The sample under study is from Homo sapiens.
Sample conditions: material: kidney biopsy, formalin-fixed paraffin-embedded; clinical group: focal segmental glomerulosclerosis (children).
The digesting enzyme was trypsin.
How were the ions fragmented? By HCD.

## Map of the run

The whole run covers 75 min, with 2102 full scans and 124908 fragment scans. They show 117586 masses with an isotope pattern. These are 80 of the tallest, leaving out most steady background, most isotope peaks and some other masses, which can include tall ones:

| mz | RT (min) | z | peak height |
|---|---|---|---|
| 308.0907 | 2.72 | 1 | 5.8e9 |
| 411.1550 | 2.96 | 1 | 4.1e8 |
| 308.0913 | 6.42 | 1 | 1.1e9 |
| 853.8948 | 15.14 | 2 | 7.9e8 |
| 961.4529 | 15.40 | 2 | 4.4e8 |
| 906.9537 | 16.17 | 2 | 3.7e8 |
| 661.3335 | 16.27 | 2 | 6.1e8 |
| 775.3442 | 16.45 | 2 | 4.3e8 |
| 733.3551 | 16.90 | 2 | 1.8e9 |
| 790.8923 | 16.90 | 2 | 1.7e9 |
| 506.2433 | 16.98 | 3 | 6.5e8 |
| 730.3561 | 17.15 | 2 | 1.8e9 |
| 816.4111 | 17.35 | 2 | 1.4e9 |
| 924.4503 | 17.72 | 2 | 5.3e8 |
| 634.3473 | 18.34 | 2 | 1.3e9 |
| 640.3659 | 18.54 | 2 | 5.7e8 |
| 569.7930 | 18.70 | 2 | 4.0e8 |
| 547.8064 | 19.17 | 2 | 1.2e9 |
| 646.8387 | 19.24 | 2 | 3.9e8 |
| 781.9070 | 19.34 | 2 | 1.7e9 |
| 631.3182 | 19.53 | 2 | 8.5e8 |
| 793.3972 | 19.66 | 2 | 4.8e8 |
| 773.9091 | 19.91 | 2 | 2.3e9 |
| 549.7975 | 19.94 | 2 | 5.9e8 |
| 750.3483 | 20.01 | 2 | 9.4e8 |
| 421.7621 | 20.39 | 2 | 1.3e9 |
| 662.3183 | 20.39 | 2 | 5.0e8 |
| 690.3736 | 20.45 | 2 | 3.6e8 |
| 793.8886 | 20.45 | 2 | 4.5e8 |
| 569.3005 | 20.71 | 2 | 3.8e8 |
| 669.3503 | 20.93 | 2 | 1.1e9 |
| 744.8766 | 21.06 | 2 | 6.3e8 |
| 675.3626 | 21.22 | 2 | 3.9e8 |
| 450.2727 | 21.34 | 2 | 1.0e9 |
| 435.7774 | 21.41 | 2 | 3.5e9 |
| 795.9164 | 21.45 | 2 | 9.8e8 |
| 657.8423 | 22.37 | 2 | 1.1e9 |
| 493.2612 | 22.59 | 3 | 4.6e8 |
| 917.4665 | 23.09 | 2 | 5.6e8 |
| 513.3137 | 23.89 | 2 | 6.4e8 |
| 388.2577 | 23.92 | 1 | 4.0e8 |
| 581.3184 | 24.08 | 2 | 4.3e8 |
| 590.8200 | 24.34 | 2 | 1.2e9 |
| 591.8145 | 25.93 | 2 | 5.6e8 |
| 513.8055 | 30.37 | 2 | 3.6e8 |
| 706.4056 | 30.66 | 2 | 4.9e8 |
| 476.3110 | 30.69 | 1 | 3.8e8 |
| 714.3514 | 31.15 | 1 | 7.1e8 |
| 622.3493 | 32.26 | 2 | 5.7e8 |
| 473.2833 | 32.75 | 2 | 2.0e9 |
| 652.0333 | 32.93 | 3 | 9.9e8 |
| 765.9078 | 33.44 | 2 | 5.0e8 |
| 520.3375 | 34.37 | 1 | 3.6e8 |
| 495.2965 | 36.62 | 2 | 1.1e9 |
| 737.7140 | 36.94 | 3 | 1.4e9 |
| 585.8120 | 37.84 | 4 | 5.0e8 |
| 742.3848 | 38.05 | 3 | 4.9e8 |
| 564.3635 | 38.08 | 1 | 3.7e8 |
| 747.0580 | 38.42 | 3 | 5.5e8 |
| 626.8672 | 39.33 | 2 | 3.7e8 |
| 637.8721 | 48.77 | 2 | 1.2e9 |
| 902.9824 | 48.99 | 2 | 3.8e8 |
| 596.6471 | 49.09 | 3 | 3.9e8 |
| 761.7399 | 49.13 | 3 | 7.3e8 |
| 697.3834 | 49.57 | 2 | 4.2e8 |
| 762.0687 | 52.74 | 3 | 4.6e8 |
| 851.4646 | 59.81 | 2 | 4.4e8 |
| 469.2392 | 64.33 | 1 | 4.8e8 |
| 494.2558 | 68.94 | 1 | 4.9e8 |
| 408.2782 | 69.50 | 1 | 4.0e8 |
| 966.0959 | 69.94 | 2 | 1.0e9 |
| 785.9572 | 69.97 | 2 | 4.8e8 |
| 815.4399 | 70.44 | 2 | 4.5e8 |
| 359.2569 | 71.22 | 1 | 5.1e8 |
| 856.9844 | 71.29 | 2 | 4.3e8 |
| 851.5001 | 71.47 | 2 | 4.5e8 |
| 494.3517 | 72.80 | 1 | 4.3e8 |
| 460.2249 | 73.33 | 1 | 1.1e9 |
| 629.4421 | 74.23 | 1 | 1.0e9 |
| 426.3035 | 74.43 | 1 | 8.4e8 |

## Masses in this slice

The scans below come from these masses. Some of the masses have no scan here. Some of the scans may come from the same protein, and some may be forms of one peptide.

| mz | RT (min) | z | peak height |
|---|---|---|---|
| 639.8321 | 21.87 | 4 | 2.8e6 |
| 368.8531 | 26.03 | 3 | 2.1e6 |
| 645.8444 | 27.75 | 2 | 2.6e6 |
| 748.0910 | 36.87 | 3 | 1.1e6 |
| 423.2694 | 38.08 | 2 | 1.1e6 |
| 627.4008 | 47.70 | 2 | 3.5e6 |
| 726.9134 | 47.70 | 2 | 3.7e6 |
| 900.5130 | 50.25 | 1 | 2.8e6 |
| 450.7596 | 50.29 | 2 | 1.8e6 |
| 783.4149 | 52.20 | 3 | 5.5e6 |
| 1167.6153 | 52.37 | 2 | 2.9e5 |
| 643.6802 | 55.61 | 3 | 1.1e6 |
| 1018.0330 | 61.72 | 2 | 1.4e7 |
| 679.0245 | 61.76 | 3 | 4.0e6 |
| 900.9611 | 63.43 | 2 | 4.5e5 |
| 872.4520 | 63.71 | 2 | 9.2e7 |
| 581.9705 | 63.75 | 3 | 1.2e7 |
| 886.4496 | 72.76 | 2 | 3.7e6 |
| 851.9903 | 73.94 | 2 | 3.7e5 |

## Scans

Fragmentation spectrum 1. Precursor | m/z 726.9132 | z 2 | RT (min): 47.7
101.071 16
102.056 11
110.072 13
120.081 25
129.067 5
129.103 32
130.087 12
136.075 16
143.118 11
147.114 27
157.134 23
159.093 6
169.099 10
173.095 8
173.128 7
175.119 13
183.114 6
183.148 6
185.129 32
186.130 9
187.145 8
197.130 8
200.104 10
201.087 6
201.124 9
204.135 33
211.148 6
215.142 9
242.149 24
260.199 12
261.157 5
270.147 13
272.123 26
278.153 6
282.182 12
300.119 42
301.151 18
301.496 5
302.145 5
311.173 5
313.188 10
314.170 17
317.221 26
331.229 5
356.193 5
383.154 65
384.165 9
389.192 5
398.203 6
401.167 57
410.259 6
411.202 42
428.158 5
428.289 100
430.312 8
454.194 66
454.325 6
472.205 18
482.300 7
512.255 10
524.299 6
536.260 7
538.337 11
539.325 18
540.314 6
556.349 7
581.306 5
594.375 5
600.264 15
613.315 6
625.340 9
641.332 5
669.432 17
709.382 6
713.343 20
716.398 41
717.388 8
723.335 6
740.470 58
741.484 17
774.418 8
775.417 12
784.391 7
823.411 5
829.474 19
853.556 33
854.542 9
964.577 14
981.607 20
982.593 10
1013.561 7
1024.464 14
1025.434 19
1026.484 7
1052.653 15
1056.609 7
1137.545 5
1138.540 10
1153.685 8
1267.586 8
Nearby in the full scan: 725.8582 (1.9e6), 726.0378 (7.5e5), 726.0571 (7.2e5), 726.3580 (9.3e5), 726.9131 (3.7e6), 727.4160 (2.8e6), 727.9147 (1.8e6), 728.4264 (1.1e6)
Ions assigned: {"428.289": "y4+", "454.194": "b5-H2O+", "383.154": "b4-H2O+", "740.470": "y7+", "401.167": "b4+", "300.119": "b3+", "853.556": "y8+", "129.103": "y1-H2O+", "185.129": "internal-IA", "147.114": "y1+", "272.123": "a3+", "242.149": "internal-QI", "157.134": "internal-IA-CO", "713.343": "b7+", "981.607": "y9+", "472.205": "b5+", "539.325": "y5-NH3+", "301.151": "internal-TAQ", "669.432": "y6+", "101.071": "Q immonium", "600.264": "b6+", "1052.653": "y10+", "964.577": "y9-NH3+", "130.087": "y1-NH3+", "260.199": "y2+", "282.182": "internal-PAL", "200.104": "internal-AQ", "169.099": "internal-PA", "313.188": "internal-AQI", "201.124": "internal-VT", "1153.685": "y11+", "556.349": "y5+", "784.391": "b8+", "173.128": "internal-VT-CO", "183.114": "internal-VT-H2O", "331.229": "y3+"}
Peptide call: (fo)-GDVTAQIALQPALK
Chance of being right: 0.90
Protein: Superoxide dismutase [Mn], mitochondrial (SOD2, P04179)

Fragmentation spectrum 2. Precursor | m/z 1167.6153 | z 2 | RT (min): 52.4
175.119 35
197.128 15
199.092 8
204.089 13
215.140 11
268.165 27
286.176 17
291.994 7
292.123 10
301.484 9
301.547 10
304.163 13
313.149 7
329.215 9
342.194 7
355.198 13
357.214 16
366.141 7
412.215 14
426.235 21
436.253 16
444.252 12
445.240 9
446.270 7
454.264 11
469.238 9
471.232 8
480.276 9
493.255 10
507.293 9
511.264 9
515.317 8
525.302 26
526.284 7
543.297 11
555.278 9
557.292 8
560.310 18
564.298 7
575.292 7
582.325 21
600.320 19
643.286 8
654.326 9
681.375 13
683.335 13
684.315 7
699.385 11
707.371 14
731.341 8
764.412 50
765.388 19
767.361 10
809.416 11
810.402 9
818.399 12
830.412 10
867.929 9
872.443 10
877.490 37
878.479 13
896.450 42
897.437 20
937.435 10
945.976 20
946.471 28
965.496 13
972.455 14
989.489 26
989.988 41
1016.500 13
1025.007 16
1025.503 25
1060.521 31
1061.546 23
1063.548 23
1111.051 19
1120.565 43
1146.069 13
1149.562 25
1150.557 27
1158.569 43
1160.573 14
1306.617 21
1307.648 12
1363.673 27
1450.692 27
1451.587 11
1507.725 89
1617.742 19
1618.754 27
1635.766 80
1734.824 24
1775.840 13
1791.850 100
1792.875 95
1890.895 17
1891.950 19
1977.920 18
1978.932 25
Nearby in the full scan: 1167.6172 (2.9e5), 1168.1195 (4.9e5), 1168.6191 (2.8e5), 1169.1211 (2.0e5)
Ions assigned: {"1791.850": "y16+", "1507.725": "y13+", "1635.766": "y14+", "764.412": "y6+", "1158.569": "p-H2O++", "1120.565": "y9+", "896.450": "y16++", "989.988": "y18++ isotope", "877.490": "y7+", "175.119": "y1+", "1060.521": "y20++", "946.471": "y17++ isotope", "1363.673": "y11+", "268.165": "b3-H2O+", "1618.754": "y14-NH3+", "1450.692": "y12+", "525.302": "b6-H2O+", "989.489": "y18++", "1025.503": "y19++ isotope", "1734.824": "y15+", "1063.548": "y8+", "426.235": "b5-H2O+", "582.325": "b7-H2O+", "945.976": "y17++", "1111.051": "y21++", "600.320": "b7+", "560.310": "y4+", "286.176": "b3+", "357.214": "b4+", "1025.007": "y19++", "197.128": "b2-H2O+", "707.371": "y5+", "1016.500": "y19-NH3++", "681.375": "b8-H2O+", "304.163": "y2+", "818.399": "y14++", "444.252": "b5+", "543.297": "y4-NH3+", "699.385": "b8+", "809.416": "y14-H2O++", "215.140": "b2+", "329.215": "a4+", "867.929": "y15++", "446.270": "y3+"}
Peptide call: LTAASVGVQGSGWGWLGFNK(me)ER
Chance of being right: 0.80
Competing matches: LTAASVGVQGSGWGWLGFNKE(me)R (0.05)
Localization is not certain.
Protein: Superoxide dismutase [Mn], mitochondrial (SOD2, P04179)

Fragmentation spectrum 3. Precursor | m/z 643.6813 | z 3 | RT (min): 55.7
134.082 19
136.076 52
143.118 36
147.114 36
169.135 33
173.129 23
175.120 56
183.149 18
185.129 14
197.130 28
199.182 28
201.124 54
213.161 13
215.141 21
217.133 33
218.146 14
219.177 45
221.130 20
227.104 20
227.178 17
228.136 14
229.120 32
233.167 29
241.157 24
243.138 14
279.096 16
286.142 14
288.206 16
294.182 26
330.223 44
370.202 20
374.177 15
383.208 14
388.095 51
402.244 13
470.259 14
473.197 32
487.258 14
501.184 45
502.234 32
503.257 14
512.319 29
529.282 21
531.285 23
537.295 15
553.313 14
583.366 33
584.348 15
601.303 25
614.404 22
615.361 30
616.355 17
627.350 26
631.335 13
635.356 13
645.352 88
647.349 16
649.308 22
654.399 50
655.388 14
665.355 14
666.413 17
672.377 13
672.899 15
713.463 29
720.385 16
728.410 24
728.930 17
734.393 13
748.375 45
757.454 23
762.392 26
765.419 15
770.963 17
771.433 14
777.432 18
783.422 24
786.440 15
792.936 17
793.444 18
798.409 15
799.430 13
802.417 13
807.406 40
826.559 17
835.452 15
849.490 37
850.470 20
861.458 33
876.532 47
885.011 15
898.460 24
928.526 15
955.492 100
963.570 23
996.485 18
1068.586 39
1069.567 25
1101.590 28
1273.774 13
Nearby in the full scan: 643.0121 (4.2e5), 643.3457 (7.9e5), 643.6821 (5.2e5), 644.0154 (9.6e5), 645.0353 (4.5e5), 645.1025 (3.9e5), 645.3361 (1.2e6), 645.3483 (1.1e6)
Ions assigned: none
Peptide call: unknown

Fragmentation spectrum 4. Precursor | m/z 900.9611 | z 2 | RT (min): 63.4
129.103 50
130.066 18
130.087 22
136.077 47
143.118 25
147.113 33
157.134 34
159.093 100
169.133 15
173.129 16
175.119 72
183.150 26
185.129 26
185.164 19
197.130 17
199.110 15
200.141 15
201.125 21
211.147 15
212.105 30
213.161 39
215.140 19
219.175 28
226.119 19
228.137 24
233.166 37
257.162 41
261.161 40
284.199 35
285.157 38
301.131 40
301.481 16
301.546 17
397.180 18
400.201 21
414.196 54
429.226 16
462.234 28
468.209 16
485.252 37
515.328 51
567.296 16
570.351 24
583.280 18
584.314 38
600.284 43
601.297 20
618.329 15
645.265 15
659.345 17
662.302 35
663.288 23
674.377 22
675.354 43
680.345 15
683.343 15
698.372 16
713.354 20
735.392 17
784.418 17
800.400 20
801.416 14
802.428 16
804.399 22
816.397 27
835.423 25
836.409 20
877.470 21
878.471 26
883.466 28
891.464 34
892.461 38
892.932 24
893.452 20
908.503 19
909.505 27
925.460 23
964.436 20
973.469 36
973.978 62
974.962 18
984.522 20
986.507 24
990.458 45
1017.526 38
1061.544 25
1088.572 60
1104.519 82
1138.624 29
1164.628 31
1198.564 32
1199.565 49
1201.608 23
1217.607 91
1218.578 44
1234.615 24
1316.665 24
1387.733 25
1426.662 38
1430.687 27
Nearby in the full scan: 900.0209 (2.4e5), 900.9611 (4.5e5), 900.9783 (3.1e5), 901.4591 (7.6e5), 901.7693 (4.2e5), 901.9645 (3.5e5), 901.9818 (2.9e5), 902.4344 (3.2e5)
Ions assigned: {"159.093": "W immonium", "1217.607": "y9+", "1104.519": "y8+", "175.119": "y1+", "1199.565": "y9-H2O+", "990.458": "y7+", "675.354": "y5+", "600.284": "y9-H2O++", "584.314": "b5+", "485.252": "b4+", "157.134": "a2+", "462.234": "y3+", "1430.687": "y11+", "185.129": "b2+", "1316.665": "y10+", "804.399": "y6+", "400.201": "internal-WNV", "567.296": "b5-NH3+"}
Peptide call: AIWNVINWENVTE(cam)R
Chance of being right: 0.65
Competing matches: AIWNVINWE(cam)NVTER (0.05)
Localization is not certain.
Protein: Superoxide dismutase [Mn], mitochondrial (SOD2, P04179), if the peptide is right

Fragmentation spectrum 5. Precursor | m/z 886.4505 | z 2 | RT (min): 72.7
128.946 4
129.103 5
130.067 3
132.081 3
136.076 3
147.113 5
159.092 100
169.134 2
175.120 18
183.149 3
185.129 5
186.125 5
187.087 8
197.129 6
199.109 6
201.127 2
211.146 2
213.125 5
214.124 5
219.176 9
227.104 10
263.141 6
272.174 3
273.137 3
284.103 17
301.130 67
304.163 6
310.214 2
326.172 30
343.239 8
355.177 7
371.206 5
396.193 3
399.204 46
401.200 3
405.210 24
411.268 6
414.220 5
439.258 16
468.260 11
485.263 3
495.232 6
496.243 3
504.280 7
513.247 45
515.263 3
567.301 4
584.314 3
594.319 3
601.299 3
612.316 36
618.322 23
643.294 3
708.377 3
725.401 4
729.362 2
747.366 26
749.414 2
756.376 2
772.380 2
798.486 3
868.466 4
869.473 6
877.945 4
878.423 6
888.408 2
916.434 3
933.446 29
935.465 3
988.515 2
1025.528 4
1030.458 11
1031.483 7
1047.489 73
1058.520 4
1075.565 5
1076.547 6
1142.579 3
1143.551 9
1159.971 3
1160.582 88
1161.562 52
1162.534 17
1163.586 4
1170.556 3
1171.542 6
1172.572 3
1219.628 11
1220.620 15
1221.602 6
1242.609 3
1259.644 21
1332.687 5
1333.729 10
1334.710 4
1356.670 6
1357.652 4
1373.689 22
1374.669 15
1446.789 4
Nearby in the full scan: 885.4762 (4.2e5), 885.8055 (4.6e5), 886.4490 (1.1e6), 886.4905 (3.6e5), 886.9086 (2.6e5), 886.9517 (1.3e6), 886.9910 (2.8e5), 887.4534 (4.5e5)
Ions assigned: {"159.092": "W immonium", "1160.582": "y9+", "1047.489": "y8+", "301.130": "internal-WN", "399.204": "b3+", "513.247": "b4+", "612.316": "b5+", "933.446": "y7+", "747.366": "y6+", "405.210": "y3+", "618.322": "y5+", "1373.689": "y11+", "1259.644": "y10+", "175.120": "y1+", "1030.458": "y8-NH3+", "1143.551": "y9-NH3+", "504.280": "y4+", "1356.670": "y11-NH3+", "495.232": "b4-H2O+", "304.163": "y2+", "185.129": "a2+", "371.206": "a3+", "213.125": "b2+", "725.401": "b6+", "1025.528": "b8+", "601.299": "y5-NH3+", "1242.609": "y10-NH3+", "708.377": "b6-NH3+", "273.137": "internal-WN-CO", "729.362": "y6-H2O+"}
Peptide call: (fo)-AIWNVINWENVTER
Chance of being right: 0.90
Protein: Superoxide dismutase [Mn], mitochondrial (SOD2, P04179)

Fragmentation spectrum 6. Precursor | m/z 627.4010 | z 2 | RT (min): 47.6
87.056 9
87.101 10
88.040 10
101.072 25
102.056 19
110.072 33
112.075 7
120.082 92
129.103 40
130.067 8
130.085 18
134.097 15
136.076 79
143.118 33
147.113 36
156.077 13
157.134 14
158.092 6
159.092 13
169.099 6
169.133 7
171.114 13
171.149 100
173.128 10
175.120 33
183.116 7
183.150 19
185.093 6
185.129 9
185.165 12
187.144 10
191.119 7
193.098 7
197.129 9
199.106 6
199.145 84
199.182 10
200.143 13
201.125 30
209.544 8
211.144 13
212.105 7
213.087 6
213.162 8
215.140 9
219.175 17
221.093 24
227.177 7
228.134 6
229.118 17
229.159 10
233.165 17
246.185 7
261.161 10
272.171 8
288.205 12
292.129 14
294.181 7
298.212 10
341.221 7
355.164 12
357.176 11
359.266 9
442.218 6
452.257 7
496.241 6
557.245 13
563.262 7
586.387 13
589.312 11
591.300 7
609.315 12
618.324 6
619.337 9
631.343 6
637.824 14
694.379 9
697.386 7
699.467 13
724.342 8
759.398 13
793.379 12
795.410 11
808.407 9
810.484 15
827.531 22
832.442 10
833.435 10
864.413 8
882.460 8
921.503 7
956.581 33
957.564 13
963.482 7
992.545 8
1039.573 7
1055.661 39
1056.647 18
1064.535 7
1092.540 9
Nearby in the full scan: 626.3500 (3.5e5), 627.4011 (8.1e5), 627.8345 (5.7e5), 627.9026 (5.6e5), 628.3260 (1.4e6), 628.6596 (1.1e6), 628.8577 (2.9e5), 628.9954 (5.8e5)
Ions assigned: {"171.149": "a2+", "199.145": "b2+", "129.103": "y1-H2O+", "1055.661": "y9+", "147.113": "y1+", "956.581": "y8+", "101.072": "Q immonium", "827.531": "y7+", "102.056": "E immonium", "130.085": "y1-NH3+", "586.387": "y5+", "699.467": "y6+", "357.176": "internal-VEQ", "298.212": "b3+", "229.159": "y2-NH3+", "359.266": "y3+", "87.056": "N immonium", "341.221": "internal-LNL", "246.185": "y2+"}
Peptide call: VVVEQLNLLVK
Chance of being right: 0.99
Protein: Mannose-6-phosphate isomerase (MPI, P34949)

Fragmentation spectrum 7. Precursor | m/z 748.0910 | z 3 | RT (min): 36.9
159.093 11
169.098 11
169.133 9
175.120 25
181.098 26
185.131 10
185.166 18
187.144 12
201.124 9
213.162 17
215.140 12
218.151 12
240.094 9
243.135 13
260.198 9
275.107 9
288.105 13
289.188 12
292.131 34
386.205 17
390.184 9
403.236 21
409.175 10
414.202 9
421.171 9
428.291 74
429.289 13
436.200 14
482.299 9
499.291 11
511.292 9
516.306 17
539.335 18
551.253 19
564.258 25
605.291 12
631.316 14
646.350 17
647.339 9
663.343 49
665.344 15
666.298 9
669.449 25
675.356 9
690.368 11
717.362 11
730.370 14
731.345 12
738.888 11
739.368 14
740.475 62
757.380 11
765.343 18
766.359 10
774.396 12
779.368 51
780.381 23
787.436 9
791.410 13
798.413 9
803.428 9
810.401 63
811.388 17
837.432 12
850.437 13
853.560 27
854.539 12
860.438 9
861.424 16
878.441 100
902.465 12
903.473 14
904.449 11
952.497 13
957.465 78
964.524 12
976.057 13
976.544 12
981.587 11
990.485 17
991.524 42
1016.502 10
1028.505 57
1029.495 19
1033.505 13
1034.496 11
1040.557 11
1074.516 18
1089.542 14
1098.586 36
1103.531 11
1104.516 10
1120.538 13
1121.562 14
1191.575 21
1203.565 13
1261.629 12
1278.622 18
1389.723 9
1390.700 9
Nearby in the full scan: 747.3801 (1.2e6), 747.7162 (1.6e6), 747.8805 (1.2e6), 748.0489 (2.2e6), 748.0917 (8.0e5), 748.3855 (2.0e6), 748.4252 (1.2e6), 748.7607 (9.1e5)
Relative to scan 1, the neutral mass is about 789.44 Da heavier. The peaks in common include scan 1's y2+, y4+, y7+ and y8+. Moved by the same mass: scan 1's b3+ to 1089.542 (b10+ here), b5+ to 1261.629 (b12+ here), b6+ to 1389.723 (b13+ here).
Ions assigned: {"428.291": "y4+", "740.475": "y7+", "292.131": "b2+", "853.560": "y8+", "990.485": "b9+", "1089.542": "b10+", "631.316": "b12++", "976.057": "y19++", "605.291": "b5+", "1261.629": "b12+", "1389.723": "b13+", "260.198": "y2+", "421.171": "b3+", "275.107": "b2-NH3+"}
Peptide call: YQEALAK(me)GDVTAQIALQPALK
Chance of being right: 0.65
Competing matches: YQEALAKGD(me)VTAQIALQPALK (0.20)
Localization is not certain.
Protein: Superoxide dismutase [Mn], mitochondrial (SOD2, P04179)

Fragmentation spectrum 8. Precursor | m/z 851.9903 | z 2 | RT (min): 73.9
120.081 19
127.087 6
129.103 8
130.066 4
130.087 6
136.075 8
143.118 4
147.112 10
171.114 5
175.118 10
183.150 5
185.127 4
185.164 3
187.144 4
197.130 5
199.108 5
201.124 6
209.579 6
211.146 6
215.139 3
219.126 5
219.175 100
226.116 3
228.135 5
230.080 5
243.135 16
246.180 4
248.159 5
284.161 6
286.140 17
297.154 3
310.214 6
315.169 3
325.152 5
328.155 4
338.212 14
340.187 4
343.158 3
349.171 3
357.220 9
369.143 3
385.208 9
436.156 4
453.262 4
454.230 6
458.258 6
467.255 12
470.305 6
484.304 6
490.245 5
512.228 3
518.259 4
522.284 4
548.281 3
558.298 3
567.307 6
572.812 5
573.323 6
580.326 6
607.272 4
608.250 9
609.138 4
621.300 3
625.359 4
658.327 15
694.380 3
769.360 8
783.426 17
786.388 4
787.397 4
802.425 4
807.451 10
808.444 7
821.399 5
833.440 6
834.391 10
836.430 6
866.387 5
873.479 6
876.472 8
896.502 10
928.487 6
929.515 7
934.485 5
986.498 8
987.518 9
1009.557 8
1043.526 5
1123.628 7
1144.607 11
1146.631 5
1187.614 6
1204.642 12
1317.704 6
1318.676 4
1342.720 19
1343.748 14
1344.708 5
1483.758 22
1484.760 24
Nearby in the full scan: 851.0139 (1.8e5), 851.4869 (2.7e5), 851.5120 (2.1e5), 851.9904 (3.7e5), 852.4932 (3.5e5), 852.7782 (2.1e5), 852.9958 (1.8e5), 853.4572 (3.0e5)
Ions assigned: {"1342.720": "b12+", "783.426": "y7+", "338.212": "b3+", "467.255": "b4+", "807.451": "b7+", "147.112": "y1+", "896.502": "y8+", "136.075": "Y immonium", "129.103": "y1-H2O+", "1123.628": "y10+", "310.214": "a3+", "130.087": "y1-NH3+", "580.326": "b5+", "248.159": "y2+", "197.130": "a2+", "625.359": "y5+", "694.380": "b6+"}
Peptide call: (pyro)-QLLELNLLGTYTLTK
Chance of being right: 0.99
Protein: L-fucose dehydrogenase (HSD17B14, Q9BPX1)

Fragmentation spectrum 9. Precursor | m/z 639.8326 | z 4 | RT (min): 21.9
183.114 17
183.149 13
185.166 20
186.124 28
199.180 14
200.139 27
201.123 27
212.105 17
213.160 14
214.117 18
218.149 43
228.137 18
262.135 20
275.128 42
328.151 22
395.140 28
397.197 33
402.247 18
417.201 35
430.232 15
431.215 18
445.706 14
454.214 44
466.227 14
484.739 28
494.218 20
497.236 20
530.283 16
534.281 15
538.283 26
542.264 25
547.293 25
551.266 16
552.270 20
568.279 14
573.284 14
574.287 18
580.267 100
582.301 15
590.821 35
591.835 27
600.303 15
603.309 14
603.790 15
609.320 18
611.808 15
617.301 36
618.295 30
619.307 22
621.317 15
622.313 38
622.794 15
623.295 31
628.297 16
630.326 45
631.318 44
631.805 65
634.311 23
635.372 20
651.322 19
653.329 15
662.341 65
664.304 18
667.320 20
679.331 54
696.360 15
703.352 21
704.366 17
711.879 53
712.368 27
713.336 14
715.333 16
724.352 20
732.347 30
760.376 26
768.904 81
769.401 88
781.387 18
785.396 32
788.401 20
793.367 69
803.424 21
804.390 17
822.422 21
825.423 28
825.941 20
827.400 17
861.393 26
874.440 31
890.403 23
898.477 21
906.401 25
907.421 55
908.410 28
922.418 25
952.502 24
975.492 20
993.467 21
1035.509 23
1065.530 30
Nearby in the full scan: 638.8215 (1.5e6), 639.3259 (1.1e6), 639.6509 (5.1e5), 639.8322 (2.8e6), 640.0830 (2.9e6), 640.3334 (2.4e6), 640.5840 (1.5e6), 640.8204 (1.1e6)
Ions assigned: {"580.267": "b5+", "769.401": "y13++ isotope", "768.904": "y13++", "793.367": "b7+", "662.341": "y11++", "907.421": "b8+", "679.331": "b6+", "711.879": "y12++", "454.214": "b8++", "218.149": "y2+", "275.128": "b2+", "617.301": "b11++", "417.201": "b4+", "397.197": "b7++", "732.347": "b13++", "201.123": "y2-NH3+", "200.139": "y2-H2O+", "760.376": "y13-NH3++", "538.283": "y9-H2O++", "547.293": "y9++", "890.403": "b8-NH3+", "328.151": "b3-H2O+", "822.422": "y7+", "703.352": "y12-NH3++", "552.270": "a5+", "611.808": "y10++", "653.329": "y11-H2O++", "603.309": "y10-NH3++", "445.706": "b8-NH3++"}
Peptide call: HHAAYVNNLNVTEEK(me)YQEALAK
Chance of being right: 0.55
Competing matches: HHAAYVNNLNVTEE(me)KYQEALAK (0.20); HHAAYVNNLNVTEEKYQE(me)ALAK (0.05)
Localization is not certain.
Protein: Superoxide dismutase [Mn], mitochondrial (SOD2, P04179)

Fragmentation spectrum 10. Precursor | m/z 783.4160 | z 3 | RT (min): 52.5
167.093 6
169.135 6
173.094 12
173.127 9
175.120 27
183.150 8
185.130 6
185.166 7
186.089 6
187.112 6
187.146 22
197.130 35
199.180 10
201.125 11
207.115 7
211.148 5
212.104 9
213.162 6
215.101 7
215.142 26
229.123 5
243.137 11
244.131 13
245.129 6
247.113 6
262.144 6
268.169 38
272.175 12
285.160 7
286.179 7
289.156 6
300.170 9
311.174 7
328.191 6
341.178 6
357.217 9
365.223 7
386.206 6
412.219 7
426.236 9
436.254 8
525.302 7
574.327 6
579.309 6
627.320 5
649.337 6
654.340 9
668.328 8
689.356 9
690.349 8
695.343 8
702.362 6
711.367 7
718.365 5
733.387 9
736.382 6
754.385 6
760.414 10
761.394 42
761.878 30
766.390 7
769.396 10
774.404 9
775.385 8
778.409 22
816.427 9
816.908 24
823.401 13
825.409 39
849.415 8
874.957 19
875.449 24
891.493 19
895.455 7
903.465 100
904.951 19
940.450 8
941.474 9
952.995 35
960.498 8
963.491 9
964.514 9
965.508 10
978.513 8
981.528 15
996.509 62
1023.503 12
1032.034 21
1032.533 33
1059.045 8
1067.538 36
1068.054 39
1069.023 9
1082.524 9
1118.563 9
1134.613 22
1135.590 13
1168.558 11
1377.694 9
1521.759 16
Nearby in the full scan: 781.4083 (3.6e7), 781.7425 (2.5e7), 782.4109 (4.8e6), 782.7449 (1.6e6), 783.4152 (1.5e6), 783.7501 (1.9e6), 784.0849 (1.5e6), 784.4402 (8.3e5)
Ions assigned: {"903.465": "y16++", "996.509": "y18++", "761.394": "y13++", "825.409": "y14++", "268.169": "b3-H2O+", "1067.538": "y20++", "952.995": "y17++", "197.130": "b2-H2O+", "1032.533": "y19++ isotope", "175.120": "y1+", "215.142": "b2+", "816.908": "y14-NH3++", "1134.613": "y9+", "778.409": "y6+", "187.146": "a2+", "1032.034": "y19++", "874.957": "y15++", "891.493": "y7+", "1521.759": "y13+", "244.131": "internal-TAA", "173.094": "internal-TA", "1023.503": "y19-NH3++", "760.414": "y6-H2O+", "426.236": "b5-H2O+", "689.356": "y11++", "1377.694": "y11+", "300.170": "y2-H2O+", "357.217": "b4+", "1059.045": "y20-NH3++", "286.179": "b3+", "525.302": "b6-H2O+", "186.089": "internal-QG", "574.327": "y4+"}
Peptide call: LTAASVGVQGSGWGWLGFNK(me)E(me)R
Chance of being right: 0.85
Protein: Superoxide dismutase [Mn], mitochondrial (SOD2, P04179)

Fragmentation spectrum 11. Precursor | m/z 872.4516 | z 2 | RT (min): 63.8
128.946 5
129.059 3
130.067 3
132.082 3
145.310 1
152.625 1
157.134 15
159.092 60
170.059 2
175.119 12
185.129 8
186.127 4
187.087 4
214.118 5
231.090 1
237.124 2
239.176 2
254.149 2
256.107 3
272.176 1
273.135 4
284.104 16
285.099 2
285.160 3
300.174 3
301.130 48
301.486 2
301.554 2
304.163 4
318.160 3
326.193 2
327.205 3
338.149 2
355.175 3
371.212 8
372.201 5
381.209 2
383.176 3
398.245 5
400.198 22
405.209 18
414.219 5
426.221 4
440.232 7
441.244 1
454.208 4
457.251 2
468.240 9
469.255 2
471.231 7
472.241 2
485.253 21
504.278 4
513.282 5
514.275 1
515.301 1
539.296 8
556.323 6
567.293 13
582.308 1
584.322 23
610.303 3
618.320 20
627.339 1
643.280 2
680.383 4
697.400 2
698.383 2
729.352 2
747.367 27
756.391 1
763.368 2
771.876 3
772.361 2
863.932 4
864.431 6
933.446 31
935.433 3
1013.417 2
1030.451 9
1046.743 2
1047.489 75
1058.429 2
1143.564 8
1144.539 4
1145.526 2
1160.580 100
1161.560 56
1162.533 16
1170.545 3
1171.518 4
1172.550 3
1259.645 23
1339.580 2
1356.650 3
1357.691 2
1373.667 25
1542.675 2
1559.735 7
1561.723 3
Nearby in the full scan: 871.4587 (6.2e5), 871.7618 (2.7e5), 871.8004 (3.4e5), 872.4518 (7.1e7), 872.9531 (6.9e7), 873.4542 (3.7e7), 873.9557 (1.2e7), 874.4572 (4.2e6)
Relative to scan 5, the neutral mass is about 28.00 Da lighter. The peaks in common include scan 5's y4+, y5+, y6+, y7+, y8+, y9+, y10+ and y11+. Moved by the same mass: scan 5's b2+ to 185.129, b3+ to 371.212, b4+ to 485.253, b5+ to 584.322, b6+ to 697.400.
Ions assigned: {"1160.580": "y9+", "1047.489": "y8+", "159.092": "W immonium", "301.130": "internal-WN", "933.446": "y7+", "747.367": "y6+", "1373.667": "y11+", "1259.645": "y10+", "584.322": "b5+", "400.198": "internal-WNV", "485.253": "b4+", "618.320": "y5+", "405.209": "y3+", "157.134": "a2+", "567.293": "b5-NH3+", "175.119": "y1+", "1030.451": "y8-NH3+", "371.212": "b3+", "185.129": "b2+", "1143.564": "y9-NH3+", "556.323": "a5+", "864.431": "p-NH3++ isotope", "214.118": "internal-NV", "513.282": "internal-IWNV", "863.932": "p-NH3++", "504.278": "y4+", "304.163": "y2+", "273.135": "internal-WN-CO", "680.383": "b6-NH3+", "1356.650": "y11-NH3+", "327.205": "internal-NVI", "771.876": "y12-NH3++", "300.174": "internal-IW", "729.352": "y6-H2O+", "697.400": "b6+", "272.176": "internal-IW-CO", "441.244": "internal-NVIN"}
Peptide call: AIWNVINWENVTER
Chance of being right: 0.99
Protein: Superoxide dismutase [Mn], mitochondrial (SOD2, P04179)

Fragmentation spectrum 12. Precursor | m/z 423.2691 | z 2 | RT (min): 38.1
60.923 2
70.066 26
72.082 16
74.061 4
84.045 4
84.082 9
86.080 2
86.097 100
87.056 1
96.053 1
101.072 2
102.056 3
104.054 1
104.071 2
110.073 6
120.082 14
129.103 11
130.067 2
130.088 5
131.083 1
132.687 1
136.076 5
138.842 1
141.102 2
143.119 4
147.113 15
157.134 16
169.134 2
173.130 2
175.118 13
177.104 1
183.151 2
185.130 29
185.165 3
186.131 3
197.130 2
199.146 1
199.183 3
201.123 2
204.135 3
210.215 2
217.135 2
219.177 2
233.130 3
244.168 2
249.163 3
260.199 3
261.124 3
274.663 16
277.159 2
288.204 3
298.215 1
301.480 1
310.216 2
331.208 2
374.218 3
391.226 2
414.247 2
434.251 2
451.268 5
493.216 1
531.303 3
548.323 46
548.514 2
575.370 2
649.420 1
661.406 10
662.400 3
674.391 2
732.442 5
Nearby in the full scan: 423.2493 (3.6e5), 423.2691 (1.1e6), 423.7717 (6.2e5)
Ions assigned: {"86.097": "L/I immonium", "548.323": "y4+", "185.130": "b2+", "70.066": "P immonium", "157.134": "a2+", "274.663": "y4++", "175.118": "y1+", "661.406": "y5+", "732.442": "y6+", "451.268": "y3+", "136.076": "Y immonium", "531.303": "y4-NH3+", "261.124": "internal-PY", "288.204": "y2+", "233.130": "internal-PY-CO", "331.208": "y5++", "298.215": "b3+"}
Peptide call: LALPYLR
Chance of being right: 0.99
Protein: L-fucose dehydrogenase (HSD17B14, Q9BPX1)

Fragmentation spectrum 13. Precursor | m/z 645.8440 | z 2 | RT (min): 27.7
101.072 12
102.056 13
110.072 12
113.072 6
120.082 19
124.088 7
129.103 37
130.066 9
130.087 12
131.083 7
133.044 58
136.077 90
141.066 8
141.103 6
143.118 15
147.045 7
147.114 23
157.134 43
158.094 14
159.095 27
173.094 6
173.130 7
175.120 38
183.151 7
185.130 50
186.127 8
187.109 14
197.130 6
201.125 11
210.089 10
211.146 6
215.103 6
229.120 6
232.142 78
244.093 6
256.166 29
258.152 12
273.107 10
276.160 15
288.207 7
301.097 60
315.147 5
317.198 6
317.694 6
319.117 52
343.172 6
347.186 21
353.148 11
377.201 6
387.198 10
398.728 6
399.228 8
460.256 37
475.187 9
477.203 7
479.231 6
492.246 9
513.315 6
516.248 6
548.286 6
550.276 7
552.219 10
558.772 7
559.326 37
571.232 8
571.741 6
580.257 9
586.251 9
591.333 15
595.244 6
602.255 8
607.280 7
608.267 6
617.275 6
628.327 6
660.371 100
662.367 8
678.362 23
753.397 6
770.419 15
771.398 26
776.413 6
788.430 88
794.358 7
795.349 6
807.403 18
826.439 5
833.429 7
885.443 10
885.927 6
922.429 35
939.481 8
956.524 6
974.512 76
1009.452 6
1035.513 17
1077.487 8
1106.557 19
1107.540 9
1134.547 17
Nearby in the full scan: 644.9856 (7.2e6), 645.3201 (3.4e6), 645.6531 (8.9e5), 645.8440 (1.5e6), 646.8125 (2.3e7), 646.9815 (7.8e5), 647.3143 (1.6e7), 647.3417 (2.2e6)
Ions assigned: {"136.077": "Y immonium", "185.130": "b2+", "157.134": "a2+", "175.120": "y1+", "922.429": "y8+", "256.166": "b3+", "678.362": "y6+", "1106.557": "y10+", "807.403": "y7+", "1035.513": "y9+", "591.333": "y5+", "158.094": "y1-NH3+", "102.056": "E immonium", "477.203": "internal-ESPY"}
Peptide call: ALALDESPYGVR
Chance of being right: 0.99
Protein: L-fucose dehydrogenase (HSD17B14, Q9BPX1)
Probably mixed in: GTC(cam)WQTVIDGR/2 at m/z 646.81, with y2+ 232.142, y4+ 460.256, y5+ 559.326, y6+ 660.371, y7+ 788.430, y8+ 974.512, y9+ 1134.547

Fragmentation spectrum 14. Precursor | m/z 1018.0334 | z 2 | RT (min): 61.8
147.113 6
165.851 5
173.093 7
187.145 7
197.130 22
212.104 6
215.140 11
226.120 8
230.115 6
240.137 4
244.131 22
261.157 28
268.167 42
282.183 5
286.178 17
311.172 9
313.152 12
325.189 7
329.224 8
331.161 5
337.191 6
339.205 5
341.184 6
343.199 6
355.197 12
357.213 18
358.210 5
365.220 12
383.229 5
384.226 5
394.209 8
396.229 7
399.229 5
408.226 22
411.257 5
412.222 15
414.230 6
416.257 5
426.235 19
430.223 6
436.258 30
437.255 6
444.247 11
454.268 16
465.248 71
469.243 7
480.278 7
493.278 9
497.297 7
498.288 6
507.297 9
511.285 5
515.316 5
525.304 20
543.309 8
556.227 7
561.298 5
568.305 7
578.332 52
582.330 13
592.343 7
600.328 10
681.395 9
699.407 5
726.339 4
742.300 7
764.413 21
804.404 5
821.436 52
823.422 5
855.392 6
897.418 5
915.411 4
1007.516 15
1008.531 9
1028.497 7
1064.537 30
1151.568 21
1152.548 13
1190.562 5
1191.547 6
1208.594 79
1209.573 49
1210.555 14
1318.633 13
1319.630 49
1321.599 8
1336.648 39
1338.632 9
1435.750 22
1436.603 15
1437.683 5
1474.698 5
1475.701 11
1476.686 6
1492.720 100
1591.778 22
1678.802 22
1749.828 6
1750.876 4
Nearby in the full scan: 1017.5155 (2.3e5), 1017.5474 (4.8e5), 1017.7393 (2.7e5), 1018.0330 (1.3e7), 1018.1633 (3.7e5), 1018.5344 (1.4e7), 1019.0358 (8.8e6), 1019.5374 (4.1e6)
Against scan 10, this peptide measures about 313.17 Da lighter. The peaks in common include scan 10's b2+, b3+ and b4+. Moved by the same mass: that scan's y4+ to 261.157 (y2+ here), y7+ to 578.332 (y5+ here), y9+ to 821.436 (y7+ here), y11+ to 1064.537 (y9+ here), y13+ to 1208.594 (y11+ here).
Ions assigned: {"1208.594": "y11+", "465.248": "y4+", "578.332": "y5+", "821.436": "y7+", "1319.630": "y12-NH3+", "268.167": "b3-H2O+", "1336.648": "y12+", "1064.537": "y9+", "261.157": "y2+", "408.226": "y3+", "197.130": "b2-H2O+", "244.131": "y2-NH3+", "1151.568": "y10+", "764.413": "y6+", "525.304": "b6-H2O+", "426.235": "b5-H2O+", "357.213": "b4+", "286.178": "b3+", "1007.516": "y8+", "1318.633": "y12-H2O+", "582.330": "b7-H2O+", "444.247": "b5+", "215.140": "b2+", "1475.701": "y14-NH3+", "681.395": "b8-H2O+", "187.145": "a2+", "173.093": "internal-TA", "147.113": "y1+", "212.104": "internal-AAS-H2O", "343.199": "internal-SVGV", "230.115": "internal-AAS", "331.161": "internal-TAAS", "384.226": "internal-VGVQ", "339.205": "b4-H2O+", "804.404": "y7-NH3+", "699.407": "b8+"}
Peptide call: LTAASVGVQGSGWGWLGFNK
Chance of being right: 0.99
Protein: Superoxide dismutase [Mn], mitochondrial (SOD2, P04179)

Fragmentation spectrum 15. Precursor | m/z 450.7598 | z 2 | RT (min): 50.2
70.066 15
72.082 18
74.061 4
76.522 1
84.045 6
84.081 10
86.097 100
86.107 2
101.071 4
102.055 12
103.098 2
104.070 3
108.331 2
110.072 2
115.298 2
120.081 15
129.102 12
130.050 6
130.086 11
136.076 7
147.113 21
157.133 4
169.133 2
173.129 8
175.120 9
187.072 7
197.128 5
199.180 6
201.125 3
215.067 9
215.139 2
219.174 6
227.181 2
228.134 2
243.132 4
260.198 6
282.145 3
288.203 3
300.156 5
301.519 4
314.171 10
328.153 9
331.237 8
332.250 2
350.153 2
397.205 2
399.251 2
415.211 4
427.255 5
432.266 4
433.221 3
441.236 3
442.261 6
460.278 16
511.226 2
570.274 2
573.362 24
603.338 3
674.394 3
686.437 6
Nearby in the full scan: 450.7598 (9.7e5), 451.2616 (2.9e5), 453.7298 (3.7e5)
Ions assigned: {"86.097": "L/I immonium", "573.362": "y5+", "147.113": "y1+", "460.278": "y4+", "129.102": "y1-H2O+", "102.055": "E immonium", "130.086": "y1-NH3+", "84.081": "K-NH3 immonium", "314.171": "internal-LEA", "328.153": "b3+", "215.067": "b2+", "331.237": "y3+", "187.072": "a2+", "260.198": "y2+", "84.045": "E-H2O immonium", "427.255": "internal-LLEA", "300.156": "a3+", "441.236": "b4+", "570.274": "b5+"}
Peptide call: (fo)-GELLEAIK
Chance of being right: 0.85
Protein: Superoxide dismutase [Mn], mitochondrial (SOD2, P04179)

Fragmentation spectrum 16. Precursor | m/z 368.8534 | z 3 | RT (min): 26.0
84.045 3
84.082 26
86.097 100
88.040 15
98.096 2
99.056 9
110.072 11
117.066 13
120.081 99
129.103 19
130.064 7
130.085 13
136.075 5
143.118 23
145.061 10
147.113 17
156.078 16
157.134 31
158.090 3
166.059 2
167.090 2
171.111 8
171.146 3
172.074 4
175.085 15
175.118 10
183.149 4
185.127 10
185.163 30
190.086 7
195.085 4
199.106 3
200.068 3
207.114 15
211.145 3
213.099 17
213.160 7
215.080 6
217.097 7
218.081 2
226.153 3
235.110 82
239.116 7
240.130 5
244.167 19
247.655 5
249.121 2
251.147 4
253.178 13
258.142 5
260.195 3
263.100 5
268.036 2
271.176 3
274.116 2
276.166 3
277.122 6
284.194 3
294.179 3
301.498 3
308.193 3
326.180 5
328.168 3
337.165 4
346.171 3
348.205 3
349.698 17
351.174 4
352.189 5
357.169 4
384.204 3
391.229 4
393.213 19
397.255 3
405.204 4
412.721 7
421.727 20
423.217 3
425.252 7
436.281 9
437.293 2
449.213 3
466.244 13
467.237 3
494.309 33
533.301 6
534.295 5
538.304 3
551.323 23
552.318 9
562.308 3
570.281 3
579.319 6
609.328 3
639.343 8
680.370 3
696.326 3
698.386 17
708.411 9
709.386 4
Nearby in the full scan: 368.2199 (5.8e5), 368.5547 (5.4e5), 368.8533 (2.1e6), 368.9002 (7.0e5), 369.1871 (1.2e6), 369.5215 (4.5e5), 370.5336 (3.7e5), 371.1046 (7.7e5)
Ions assigned: {"120.081": "F immonium", "235.110": "a2+", "84.082": "K-NH3 immonium", "551.323": "y4+", "421.727": "y7++", "129.103": "y1-H2O+", "393.213": "y6++", "147.113": "y1+", "349.698": "y5++", "698.386": "y5+", "88.040": "a1+", "130.085": "y1-NH3+", "412.721": "y7-H2O++", "533.301": "y4-H2O+", "534.295": "y4-NH3+", "263.100": "b2+", "294.179": "y2+", "384.204": "y6-H2O++", "680.370": "y5-H2O+", "276.166": "y4++"}
Peptide call: DFGSFDK(me)FK
Chance of being right: 0.70
Competing matches: DFGSFD(me)KFK (0.20)
Localization is not certain.
Protein: Superoxide dismutase [Mn], mitochondrial (SOD2, P04179)

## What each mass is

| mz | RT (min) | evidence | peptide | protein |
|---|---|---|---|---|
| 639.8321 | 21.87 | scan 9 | HHAAYVNNLNVTEEK(me)YQEALAK (site uncertain) | SOD2 |
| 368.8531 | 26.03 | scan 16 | DFGSFDK(me)FK (site uncertain) | SOD2 |
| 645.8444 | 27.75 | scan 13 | ALALDESPYGVR | HSD17B14 |
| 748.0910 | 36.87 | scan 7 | YQEALAK(me)GDVTAQIALQPALK (site uncertain) | SOD2 |
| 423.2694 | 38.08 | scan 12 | LALPYLR | HSD17B14 |
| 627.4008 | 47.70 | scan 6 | VVVEQLNLLVK | MPI |
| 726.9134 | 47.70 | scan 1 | (fo)-GDVTAQIALQPALK | SOD2 |
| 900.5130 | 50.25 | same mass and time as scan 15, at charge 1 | (fo)-GELLEAIK | SOD2 |
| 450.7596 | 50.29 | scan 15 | (fo)-GELLEAIK | SOD2 |
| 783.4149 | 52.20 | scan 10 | LTAASVGVQGSGWGWLGFNK(me)E(me)R | SOD2 |
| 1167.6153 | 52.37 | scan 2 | LTAASVGVQGSGWGWLGFNK(me)ER (site uncertain) | SOD2 |
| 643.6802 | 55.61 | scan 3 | no label | - |
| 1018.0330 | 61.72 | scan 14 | LTAASVGVQGSGWGWLGFNK | SOD2 |
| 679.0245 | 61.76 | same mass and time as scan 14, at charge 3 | LTAASVGVQGSGWGWLGFNK | SOD2 |
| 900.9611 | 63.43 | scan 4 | AIWNVINWENVTE(cam)R (uncertain) | SOD2, if the peptide is right |
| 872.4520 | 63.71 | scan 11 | AIWNVINWENVTER | SOD2 |
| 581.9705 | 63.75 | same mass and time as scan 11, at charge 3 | AIWNVINWENVTER | SOD2 |
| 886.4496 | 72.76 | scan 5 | (fo)-AIWNVINWENVTER | SOD2 |
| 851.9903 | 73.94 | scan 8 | (pyro)-QLLELNLLGTYTLTK | HSD17B14 |

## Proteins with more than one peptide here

- Scans 1, 2, 5, 7, 9, 10, 11, 14, 15 and 16: 8 peptides of Superoxide dismutase [Mn], mitochondrial (SOD2, P04179). These scans cover residues 54-89, 115-122, 124-132, 135-156 and 203-216 of its 222 residues. Scan 4 may belong here too.
- Scans 8, 12 and 13: 3 peptides of L-fucose dehydrogenase (HSD17B14, Q9BPX1). These scans cover residues 109-130 and 167-178 of its 270 residues.